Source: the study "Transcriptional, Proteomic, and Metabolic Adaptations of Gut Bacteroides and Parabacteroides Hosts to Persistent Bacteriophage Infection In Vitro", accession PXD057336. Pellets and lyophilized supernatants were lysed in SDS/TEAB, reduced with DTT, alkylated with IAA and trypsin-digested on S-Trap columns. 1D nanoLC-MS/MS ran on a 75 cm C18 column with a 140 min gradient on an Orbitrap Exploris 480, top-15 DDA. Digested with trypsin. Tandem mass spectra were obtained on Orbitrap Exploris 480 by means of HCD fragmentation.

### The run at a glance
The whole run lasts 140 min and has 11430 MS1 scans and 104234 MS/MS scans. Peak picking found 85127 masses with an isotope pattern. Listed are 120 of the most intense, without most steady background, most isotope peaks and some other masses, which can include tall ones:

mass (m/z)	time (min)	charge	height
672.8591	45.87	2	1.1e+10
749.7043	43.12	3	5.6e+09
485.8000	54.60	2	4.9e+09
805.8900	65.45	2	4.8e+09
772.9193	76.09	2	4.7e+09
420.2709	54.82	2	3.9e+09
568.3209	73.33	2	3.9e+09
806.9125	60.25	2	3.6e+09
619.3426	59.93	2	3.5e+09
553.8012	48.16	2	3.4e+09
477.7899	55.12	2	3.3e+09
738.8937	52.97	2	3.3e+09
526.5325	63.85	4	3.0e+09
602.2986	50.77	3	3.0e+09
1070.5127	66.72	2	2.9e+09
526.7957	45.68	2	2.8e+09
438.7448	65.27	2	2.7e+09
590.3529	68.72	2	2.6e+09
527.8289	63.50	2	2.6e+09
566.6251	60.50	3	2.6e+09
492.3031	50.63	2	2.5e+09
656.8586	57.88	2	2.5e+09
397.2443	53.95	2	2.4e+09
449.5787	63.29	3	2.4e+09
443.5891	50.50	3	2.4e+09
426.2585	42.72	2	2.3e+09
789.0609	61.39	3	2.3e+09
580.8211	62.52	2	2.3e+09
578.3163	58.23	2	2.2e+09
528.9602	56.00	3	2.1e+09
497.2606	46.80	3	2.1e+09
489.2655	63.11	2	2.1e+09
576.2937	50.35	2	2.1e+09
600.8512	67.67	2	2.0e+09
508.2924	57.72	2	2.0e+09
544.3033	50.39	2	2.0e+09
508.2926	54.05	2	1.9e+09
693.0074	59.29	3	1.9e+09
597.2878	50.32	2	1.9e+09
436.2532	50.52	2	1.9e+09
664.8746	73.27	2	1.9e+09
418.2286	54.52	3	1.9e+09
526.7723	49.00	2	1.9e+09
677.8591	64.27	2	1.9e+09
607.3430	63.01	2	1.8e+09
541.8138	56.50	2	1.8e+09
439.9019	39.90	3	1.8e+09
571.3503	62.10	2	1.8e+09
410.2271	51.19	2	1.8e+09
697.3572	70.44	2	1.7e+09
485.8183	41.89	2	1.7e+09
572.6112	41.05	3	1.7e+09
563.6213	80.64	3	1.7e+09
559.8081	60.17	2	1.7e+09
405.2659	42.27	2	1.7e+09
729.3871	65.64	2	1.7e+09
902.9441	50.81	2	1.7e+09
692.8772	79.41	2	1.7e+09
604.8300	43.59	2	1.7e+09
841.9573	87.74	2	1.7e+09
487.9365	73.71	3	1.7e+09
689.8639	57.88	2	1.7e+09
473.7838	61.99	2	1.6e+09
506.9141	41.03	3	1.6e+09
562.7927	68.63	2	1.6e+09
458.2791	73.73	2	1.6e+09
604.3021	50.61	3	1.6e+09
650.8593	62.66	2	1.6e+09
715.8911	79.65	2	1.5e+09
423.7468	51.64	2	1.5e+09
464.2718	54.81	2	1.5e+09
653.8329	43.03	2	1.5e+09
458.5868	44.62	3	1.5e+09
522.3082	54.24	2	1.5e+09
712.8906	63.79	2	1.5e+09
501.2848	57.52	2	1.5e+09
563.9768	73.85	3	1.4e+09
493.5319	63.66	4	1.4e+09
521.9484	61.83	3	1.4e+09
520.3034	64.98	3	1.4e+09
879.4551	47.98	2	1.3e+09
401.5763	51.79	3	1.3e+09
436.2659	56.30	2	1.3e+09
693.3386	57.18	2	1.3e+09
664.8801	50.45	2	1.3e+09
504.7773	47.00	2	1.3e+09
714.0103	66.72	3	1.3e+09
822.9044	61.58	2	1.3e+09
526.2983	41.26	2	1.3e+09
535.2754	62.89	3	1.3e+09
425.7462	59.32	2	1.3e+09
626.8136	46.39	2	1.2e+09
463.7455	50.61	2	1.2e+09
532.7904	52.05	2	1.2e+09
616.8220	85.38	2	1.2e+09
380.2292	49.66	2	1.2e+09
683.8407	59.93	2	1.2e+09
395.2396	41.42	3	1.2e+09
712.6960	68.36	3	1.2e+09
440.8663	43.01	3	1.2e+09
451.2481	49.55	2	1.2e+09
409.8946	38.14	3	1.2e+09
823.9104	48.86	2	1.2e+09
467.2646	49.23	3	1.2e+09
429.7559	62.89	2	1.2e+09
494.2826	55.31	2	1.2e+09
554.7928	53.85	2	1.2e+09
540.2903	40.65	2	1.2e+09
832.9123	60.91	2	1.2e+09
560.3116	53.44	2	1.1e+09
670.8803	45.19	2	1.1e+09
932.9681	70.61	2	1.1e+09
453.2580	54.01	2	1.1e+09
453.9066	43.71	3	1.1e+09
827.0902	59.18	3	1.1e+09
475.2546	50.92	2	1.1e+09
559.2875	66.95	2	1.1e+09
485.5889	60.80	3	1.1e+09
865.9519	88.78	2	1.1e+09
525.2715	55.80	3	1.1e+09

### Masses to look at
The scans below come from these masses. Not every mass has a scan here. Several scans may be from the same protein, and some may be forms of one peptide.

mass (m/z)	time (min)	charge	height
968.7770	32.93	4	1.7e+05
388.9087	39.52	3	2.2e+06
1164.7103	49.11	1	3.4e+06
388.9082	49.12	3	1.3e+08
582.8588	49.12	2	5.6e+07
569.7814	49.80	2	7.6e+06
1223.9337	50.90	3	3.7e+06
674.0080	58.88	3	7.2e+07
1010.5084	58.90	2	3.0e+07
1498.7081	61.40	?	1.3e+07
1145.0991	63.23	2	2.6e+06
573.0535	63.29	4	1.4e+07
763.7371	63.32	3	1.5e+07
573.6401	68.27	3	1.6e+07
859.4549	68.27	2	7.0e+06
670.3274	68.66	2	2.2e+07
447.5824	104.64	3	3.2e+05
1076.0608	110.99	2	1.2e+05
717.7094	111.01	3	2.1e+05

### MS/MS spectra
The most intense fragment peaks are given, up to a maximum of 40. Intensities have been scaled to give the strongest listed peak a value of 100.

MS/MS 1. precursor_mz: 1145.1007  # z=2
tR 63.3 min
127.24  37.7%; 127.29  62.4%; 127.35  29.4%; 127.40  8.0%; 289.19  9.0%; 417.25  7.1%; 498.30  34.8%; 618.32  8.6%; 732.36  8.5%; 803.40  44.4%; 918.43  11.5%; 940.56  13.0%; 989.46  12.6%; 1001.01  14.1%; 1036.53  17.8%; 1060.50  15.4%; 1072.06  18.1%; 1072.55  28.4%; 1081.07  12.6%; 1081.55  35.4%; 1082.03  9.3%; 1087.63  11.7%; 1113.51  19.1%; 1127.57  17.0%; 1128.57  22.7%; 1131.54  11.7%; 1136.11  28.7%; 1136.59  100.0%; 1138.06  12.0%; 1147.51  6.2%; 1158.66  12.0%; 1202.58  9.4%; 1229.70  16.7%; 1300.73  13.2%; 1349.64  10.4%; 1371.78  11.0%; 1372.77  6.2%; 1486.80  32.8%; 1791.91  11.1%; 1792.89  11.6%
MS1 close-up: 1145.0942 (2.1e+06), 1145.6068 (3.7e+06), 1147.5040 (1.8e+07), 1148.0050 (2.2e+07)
Assignments: 1136.59 parent-NH3 2+, 803.40 y8, 498.30 b4, 1486.80 b14, 1072.06 b21 2+, 1036.53 b20 2+, 1229.70 b11, 1060.50 y11, 1001.01 b19 2+, 1300.73 b12, 940.56 b8, 989.46 y10, 1158.66 b10, 1087.63 b9, 1131.54 y12, 918.43 y9, 1791.91 y18, 1371.78 b13, 1349.64 y14, 1202.58 y13, 289.19 y3, 618.32 y6, 732.36 y7, 417.25 y4
Suggested sequence: IRIDKNSIFAAAADANSNQAAK, confident

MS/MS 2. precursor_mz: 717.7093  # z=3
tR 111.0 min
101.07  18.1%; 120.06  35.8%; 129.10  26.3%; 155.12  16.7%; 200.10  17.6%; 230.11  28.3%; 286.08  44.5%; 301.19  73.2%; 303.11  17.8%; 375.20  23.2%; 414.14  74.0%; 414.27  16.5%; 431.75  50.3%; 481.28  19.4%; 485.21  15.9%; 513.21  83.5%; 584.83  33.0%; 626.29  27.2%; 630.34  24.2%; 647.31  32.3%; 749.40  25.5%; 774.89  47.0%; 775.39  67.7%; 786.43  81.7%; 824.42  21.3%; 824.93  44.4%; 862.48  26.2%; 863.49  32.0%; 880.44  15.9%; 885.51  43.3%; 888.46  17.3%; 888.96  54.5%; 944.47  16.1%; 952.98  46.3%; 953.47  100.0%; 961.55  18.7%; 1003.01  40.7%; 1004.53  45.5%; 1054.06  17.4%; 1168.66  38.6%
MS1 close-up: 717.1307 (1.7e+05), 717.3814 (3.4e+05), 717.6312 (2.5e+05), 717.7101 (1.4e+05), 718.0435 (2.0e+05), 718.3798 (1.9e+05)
Assignments: 513.21 b5, 786.43 y8, 414.14 b4, 301.19 y3, 286.08 b3, 885.51 y9, 1168.66 y12, 584.83 y12 2+, 230.11 int(GAT), 626.29 b6, 129.10 y1-H2O, 630.34 y6, 101.07 immonium Q, 414.27 y4, 485.21 a5
Suggested sequence: C(pyrocam)AAQVLQGATPSVVGVTDLPGK, possible

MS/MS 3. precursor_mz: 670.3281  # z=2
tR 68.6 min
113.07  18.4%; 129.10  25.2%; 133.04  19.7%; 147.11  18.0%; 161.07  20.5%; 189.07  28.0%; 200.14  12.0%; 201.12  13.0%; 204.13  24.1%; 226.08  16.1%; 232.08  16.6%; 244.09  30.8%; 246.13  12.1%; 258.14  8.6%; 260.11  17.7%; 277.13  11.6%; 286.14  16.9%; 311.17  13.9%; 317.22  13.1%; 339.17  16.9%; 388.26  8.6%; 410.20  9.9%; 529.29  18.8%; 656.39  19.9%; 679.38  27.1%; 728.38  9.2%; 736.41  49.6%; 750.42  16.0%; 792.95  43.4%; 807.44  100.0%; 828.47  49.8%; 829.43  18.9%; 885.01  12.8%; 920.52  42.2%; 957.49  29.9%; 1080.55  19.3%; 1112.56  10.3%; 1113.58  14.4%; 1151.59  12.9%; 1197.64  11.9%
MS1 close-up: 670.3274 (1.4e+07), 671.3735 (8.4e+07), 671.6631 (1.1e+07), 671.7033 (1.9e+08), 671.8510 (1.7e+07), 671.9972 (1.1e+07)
Assignments: 807.44 y9, 920.52 y10, 189.07 b2, 679.38 y7, 129.10 y1-H2O, 204.13 y2, 161.07 a2, 133.04 immonium C(cam), 1080.55 y11, 147.11 y1, 260.11 b3, 750.42 y8, 317.22 y3, 1151.59 y12
Suggested sequence: GMAC(cam)LGAGTGFIGK, confident

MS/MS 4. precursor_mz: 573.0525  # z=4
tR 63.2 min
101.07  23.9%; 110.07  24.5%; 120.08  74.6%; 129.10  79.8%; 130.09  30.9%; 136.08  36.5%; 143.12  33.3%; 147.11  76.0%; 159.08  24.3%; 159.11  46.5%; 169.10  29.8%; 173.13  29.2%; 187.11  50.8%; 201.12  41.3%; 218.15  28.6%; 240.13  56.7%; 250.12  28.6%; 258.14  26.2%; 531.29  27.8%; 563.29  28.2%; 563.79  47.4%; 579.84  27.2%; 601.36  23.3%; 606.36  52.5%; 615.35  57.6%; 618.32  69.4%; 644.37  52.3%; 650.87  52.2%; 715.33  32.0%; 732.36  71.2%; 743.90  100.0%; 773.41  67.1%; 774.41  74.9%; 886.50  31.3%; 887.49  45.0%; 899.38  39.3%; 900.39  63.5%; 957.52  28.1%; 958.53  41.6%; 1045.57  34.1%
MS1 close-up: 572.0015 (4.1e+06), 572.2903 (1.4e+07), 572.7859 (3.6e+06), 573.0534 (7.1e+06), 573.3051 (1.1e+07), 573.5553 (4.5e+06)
Assignments: 743.90 b14 2+, 129.10 y1-H2O, 147.11 y1, 120.08 immonium F, 732.36 y7, 618.32 y6, 615.35 b11 2+, 650.87 b12 2+, 201.12 y2-NH3, 130.09 y1-NH3, 218.15 y2, 531.29 y5, 579.84 b10 2+, 101.07 immonium Q
Suggested sequence: IRIDKNSIFAAAADANSNQAAK, probable
Probable co-eluting peptide: VSALEAAINGAK/2 at m/z 572.32, with 187.11 b2, 258.14 b3, 644.37 y7, 773.41 y8, 886.50 y9

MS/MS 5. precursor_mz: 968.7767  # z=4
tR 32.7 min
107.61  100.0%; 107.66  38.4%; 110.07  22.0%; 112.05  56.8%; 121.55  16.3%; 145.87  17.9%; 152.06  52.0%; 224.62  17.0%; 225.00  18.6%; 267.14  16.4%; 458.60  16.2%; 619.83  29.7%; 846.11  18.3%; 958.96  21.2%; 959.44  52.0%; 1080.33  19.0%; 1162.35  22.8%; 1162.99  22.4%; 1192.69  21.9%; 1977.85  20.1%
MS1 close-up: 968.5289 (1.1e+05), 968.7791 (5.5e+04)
Assignments: none made
Suggested sequence: no confident match

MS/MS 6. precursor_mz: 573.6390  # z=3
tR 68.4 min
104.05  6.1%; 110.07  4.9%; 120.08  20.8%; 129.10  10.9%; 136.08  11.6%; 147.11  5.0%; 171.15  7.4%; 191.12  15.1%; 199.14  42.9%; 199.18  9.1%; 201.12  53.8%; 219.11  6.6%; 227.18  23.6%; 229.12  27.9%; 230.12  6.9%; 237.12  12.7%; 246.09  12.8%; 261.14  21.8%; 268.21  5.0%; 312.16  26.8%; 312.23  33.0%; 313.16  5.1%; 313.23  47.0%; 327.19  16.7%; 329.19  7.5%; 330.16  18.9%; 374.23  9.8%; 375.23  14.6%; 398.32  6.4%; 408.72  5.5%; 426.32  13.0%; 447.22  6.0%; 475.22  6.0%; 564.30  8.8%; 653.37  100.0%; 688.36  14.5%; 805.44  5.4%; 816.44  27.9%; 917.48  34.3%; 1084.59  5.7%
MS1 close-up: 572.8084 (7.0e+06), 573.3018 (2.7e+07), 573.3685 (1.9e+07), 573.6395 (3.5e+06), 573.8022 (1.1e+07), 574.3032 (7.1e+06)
Assignments: 201.12 y2-NH3, 120.08 immonium F, 191.12 a2, 129.10 y1-H2O, 219.11 b2, 1084.59 y10, 147.11 y1
Suggested sequence: AFTGKEPEEALDVIAK selected as M+1, possible

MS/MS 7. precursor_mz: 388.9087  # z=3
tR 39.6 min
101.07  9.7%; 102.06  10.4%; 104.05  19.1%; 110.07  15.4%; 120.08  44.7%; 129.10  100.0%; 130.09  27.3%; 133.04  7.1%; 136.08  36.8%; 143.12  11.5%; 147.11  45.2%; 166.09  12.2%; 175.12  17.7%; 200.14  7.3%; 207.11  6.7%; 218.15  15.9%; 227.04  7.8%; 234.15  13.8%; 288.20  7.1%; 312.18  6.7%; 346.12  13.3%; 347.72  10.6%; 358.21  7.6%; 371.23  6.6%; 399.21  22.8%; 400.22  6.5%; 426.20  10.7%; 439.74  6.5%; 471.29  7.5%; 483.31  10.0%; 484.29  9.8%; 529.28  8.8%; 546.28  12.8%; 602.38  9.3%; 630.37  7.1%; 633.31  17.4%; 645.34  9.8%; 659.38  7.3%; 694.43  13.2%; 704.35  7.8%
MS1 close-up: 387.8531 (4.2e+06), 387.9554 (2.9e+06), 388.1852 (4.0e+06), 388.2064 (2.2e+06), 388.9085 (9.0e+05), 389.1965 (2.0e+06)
Assignments: 129.10 y1-H2O, 147.11 y1, 120.08 b3-H2O 2+, 130.09 y1-NH3, 110.07 immonium H, 694.43 y6, 347.72 y6 2+, 484.29 y4, 471.29 b5, 200.14 b2
Suggested sequence: KAGLTPLVHTK, probable

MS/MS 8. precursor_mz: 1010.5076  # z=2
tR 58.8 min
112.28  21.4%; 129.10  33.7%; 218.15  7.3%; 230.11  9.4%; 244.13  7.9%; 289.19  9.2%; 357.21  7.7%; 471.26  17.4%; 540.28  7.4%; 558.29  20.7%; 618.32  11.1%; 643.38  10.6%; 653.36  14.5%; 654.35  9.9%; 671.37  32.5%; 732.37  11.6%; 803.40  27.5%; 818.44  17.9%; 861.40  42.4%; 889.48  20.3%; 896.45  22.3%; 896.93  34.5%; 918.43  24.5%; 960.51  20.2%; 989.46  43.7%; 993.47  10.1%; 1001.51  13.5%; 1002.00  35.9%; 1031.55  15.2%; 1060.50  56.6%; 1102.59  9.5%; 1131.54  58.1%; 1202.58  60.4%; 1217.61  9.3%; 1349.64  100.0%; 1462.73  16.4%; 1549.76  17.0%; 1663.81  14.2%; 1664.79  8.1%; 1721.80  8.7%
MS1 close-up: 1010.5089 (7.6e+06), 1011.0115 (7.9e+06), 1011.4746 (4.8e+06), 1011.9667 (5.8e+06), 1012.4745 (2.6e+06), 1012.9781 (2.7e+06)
Relative to scan 4, this peptide measures about 269.18 Da lighter. Shared peaks include scan 4's y2, y6 and y7.
Assignments: 1349.64 y14, 1202.58 y13, 1131.54 y12, 1060.50 y11, 989.46 y10, 1002.00 parent-NH3 2+, 129.10 y1-H2O, 671.37 b6, 803.40 y8, 918.43 y9, 896.45 y18 2+, 558.29 b5, 889.48 b8, 960.51 b9, 818.44 b7, 471.26 b4, 1549.76 y16, 1462.73 y15, 1031.55 b10, 653.36 b6-H2O, 1663.81 y17, 1001.51 parent-H2O 2+, 732.37 y7, 618.32 y6, 643.38 a6, 654.35 b6-NH3, 1102.59 b11, 1217.61 b12, 289.19 y3, 244.13 int(DK), 357.21 b3, 540.28 b5-H2O, 218.15 y2
Suggested sequence: IDKNSIFAAAADANSNQAAK, confident

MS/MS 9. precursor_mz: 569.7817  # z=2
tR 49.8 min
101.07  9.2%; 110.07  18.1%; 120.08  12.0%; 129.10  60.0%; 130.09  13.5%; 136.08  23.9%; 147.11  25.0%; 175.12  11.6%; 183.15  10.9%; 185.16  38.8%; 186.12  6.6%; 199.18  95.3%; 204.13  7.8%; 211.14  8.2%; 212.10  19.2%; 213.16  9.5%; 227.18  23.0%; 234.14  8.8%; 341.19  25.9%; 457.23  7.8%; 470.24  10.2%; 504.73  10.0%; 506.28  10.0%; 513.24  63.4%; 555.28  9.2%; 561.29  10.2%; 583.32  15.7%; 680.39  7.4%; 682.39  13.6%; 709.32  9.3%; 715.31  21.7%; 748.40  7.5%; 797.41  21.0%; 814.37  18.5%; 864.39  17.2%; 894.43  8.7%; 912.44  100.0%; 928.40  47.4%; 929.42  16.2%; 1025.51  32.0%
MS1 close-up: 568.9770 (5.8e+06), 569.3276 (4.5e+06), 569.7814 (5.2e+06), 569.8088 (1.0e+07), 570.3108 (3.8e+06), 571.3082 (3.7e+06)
Assignments: 513.24 y9 2+, 129.10 y1-H2O, 147.11 y1, 136.08 immonium Y, 715.31 y6, 814.37 y7, 130.09 y1-NH3, 183.15 a2, 504.73 y9-NH3 2+, 555.28 y5, 234.14 y2, 211.14 b2
Suggested sequence: LPNVC(cam)GYTSK, confident
Probable co-eluting peptide: IIDDVLEHGK/2 at m/z 569.81, with 204.13 y2, 227.18 b2, 341.19 y3, 457.23 b4, 470.24 y4, 583.32 y5, 682.39 y6, 797.41 y7, 912.44 y8

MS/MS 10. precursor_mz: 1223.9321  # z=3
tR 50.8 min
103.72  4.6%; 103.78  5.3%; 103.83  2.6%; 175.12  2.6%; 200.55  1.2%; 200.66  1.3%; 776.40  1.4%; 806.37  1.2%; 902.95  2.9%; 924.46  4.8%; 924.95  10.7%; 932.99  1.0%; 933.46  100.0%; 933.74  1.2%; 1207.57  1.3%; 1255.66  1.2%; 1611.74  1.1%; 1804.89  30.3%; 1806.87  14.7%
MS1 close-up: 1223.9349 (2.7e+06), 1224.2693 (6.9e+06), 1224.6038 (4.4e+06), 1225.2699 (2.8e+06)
Assignments: 1804.89 b15, 924.95 y15-NH3 2+ iso1, 924.46 y15-NH3 2+, 902.95 b15 2+, 175.12 y1, 1207.57 b10, 1255.66 y10, 932.99 y15 2+
Suggested sequence: AEDLSREMFKGYTYLFIEGYLVQDHDM(ox)ILR selected as M+1, possible

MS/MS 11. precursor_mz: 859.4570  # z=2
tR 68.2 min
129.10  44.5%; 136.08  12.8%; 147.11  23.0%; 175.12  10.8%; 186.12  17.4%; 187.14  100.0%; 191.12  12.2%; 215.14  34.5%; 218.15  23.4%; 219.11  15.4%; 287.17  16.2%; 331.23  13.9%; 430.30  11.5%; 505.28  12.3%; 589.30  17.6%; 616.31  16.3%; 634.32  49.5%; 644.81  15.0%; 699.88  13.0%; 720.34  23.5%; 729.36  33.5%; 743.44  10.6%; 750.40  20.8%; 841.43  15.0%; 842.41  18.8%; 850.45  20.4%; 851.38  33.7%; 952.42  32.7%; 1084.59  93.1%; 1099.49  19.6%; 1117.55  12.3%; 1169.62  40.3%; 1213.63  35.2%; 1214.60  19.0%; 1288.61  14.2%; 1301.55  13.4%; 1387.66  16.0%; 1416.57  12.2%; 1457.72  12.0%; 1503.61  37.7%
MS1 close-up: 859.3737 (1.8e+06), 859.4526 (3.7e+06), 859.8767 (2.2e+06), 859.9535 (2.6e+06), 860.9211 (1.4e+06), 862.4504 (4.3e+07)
Assignments: 1084.59 y10, 634.32 b6, 129.10 y1-H2O, 1213.63 y11, 218.15 y2, 147.11 y1, 750.40 y14 2+, 850.45 parent-H2O 2+, 186.12 int(GK), 616.31 b6-H2O, 287.17 int(TGK), 1387.66 b13, 219.11 b2, 644.81 b12 2+, 1288.61 b12, 331.23 y3, 699.88 y13 2+, 505.28 b5, 191.12 a2, 430.30 y4
Suggested sequence: AFTGKEPEEALDVIAK, confident
Probable co-eluting peptide: TLSDSDFTMMNAQEK/2 at m/z 859.37, with 215.14 b2, 589.30 y5, 720.34 y6, 952.42 y8, 1099.49 y9, 1301.55 y11, 1416.57 y12, 1503.61 y13

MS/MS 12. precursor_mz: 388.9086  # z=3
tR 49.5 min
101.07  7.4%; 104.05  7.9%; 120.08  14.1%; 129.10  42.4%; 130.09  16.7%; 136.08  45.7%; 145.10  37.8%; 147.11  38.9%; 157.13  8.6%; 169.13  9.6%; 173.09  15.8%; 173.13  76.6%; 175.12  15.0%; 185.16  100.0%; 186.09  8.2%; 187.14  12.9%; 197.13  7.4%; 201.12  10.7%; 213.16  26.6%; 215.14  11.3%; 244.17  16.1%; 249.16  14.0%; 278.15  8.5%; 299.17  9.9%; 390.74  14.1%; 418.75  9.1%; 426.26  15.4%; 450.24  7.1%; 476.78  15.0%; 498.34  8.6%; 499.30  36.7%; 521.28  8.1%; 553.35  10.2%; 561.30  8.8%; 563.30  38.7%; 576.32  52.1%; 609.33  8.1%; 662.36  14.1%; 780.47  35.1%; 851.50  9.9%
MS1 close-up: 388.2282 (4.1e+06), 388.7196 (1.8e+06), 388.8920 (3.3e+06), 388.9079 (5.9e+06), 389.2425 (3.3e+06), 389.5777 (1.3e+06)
Assignments: 185.16 a2, 129.10 y1-H2O, 147.11 y1, 780.47 y8, 213.16 b2, 130.09 y1-NH3, 426.26 y9 2+, 476.78 y10 2+, 390.74 y8 2+, 553.35 y5, 851.50 y9, 186.09 int(AGG)
Suggested sequence: VITAGGIHGVIK, probable

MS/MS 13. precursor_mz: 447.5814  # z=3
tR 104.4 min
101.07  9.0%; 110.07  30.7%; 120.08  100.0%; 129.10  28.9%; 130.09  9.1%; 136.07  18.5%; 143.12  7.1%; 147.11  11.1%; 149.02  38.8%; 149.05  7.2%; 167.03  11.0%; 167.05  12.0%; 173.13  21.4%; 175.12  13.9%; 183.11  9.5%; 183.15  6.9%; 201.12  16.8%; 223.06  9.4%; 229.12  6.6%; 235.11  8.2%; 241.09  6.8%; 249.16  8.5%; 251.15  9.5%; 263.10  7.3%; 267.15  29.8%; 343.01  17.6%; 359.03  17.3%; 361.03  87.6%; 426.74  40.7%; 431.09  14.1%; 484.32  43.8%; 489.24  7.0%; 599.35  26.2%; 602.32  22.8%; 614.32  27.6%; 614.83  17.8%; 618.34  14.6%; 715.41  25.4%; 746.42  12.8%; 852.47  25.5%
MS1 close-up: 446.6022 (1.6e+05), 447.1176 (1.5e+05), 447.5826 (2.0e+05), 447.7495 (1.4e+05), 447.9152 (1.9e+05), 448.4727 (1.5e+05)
Assignments: 120.08 immonium F, 426.74 y7 2+, 110.07 immonium H, 614.32 y10 2+, 852.47 y7, 715.41 y6, 602.32 y5, 201.12 a2, 175.12 y1, 489.24 y4, 229.12 b2
Suggested sequence: IDFIHLLENAR, confident

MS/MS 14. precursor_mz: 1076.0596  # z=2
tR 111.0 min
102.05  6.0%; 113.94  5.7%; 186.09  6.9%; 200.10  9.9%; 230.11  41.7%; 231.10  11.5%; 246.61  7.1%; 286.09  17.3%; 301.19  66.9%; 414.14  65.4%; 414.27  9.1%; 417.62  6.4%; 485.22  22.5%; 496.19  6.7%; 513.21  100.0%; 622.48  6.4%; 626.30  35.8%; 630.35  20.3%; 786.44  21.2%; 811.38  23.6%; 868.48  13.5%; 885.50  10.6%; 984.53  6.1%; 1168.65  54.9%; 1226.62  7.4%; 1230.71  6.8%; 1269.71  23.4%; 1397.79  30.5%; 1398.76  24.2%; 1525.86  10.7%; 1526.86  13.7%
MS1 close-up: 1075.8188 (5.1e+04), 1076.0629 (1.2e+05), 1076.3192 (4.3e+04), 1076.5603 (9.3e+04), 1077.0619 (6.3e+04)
Assignments: 513.21 b5, 301.19 y3, 414.14 b4, 1168.65 y12, 230.11 int(GAT), 626.30 b6, 1397.79 y15, 811.38 b8, 1269.71 y13, 485.22 a5, 786.44 y8, 630.35 y6, 286.09 b3, 868.48 y9-NH3, 885.50 y9, 200.10 int(AQ), 414.27 y4, 186.09 int(QG), 496.19 b5-NH3
Suggested sequence: C(pyrocam)AAQVLQGATPSVVGVTDLPGK, likely

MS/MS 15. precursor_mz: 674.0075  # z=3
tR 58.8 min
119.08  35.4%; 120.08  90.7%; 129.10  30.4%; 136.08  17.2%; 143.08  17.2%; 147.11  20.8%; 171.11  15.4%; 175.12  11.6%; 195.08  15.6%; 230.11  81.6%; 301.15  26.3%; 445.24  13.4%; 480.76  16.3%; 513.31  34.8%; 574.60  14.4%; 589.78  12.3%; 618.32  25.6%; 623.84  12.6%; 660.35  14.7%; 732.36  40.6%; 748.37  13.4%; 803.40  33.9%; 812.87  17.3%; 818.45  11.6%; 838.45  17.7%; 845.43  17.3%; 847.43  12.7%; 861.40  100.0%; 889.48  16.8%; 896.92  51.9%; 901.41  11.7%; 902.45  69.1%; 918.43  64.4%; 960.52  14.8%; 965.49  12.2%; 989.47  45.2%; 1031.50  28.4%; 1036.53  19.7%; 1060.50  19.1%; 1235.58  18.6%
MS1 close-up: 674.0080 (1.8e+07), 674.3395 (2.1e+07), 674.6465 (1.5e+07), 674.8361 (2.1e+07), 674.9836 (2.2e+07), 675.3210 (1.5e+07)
Same neutral mass as scan 8, at another charge and at about the same time. The peaks in common include that scan's b8, b9, y6, y7, y8, y9, y10 and y11.
Assignments: 120.08 immonium F, 918.43 y9, 989.47 y10, 732.36 y7, 803.40 y8, 129.10 y1-H2O, 301.15 y6-NH3 2+, 618.32 y6, 147.11 y1, 1060.50 y11, 889.48 b8, 480.76 b9 2+, 960.52 b9, 445.24 b8 2+, 901.41 y9-NH3
Suggested sequence: IDKNSIFAAAADANSNQAAK, probable
Probable co-eluting peptide: IGFEGGQM(ox)PIQR/2 at m/z 674.84, with 171.11 b2, 175.12 y1, 513.31 y4, 660.35 y5, 845.43 y7, 902.45 y8, 1031.50 y9, 1235.58 y11

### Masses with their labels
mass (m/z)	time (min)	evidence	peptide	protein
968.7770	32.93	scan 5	unassigned	-
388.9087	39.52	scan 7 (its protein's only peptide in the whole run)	KAGLTPLVHTK	Putative glycosyltransferase EpsJ (A0A6N2X0Y3) (rests on one peptide)
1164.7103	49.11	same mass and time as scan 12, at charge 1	VITAGGIHGVIK	yajC
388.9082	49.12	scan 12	VITAGGIHGVIK	yajC
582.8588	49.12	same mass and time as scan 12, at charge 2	VITAGGIHGVIK	yajC
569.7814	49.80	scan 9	LPNVC(cam)GYTSK	histidine kinase (A0A6N2W293)
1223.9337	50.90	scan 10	AEDLSREMFKGYTYLFIEGYLVQDHDM(ox)ILR selected as M+1 (uncertain)	Adenosine kinase (A0A3E4L341), if the peptide is right
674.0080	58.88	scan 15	IDKNSIFAAAADANSNQAAK	yajC
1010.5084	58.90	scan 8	IDKNSIFAAAADANSNQAAK	yajC
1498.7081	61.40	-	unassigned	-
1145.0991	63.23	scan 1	IRIDKNSIFAAAADANSNQAAK	yajC
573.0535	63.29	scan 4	IRIDKNSIFAAAADANSNQAAK	yajC
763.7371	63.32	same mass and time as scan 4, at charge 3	IRIDKNSIFAAAADANSNQAAK	yajC
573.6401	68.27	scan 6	AFTGKEPEEALDVIAK selected as M+1 (uncertain)	Adenosine kinase (A0A3E4L341), if the peptide is right
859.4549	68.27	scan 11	AFTGKEPEEALDVIAK	Adenosine kinase (A0A3E4L341)
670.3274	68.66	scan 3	GMAC(cam)LGAGTGFIGK	Adenosine kinase (A0A3E4L341)
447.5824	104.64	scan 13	IDFIHLLENAR	histidine kinase (A0A6N2W293)
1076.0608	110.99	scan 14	C(pyrocam)AAQVLQGATPSVVGVTDLPGK (uncertain)	histidine kinase (A0A6N2W293), if the peptide is right
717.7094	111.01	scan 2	C(pyrocam)AAQVLQGATPSVVGVTDLPGK (only a guess)	histidine kinase (A0A6N2W293), if the peptide is right

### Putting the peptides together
- Scans 1, 4, 8, 12 and 15: 3 peptides of Sec translocon accessory complex subunit YajC (yajC, A0A414ZZ88, Bacteroides intestinalis). These scans cover residues 60-71 and 88-109 of its 109 residues.
- Scans 3 and 11: 2 peptides of Adenosine kinase (DW712_17175, A0A3E4L341, Bacteroides intestinalis). These scans cover residues 68-81 and 217-232 of its 326 residues. Scans 6 and 10 may belong here too.
- Scans 9 and 13: 2 peptides of histidine kinase (luxQ_11, A0A6N2W293, Bacteroides intestinalis). These scans cover residues 139-159 of its 870 residues. Scans 2 and 14 may belong here too.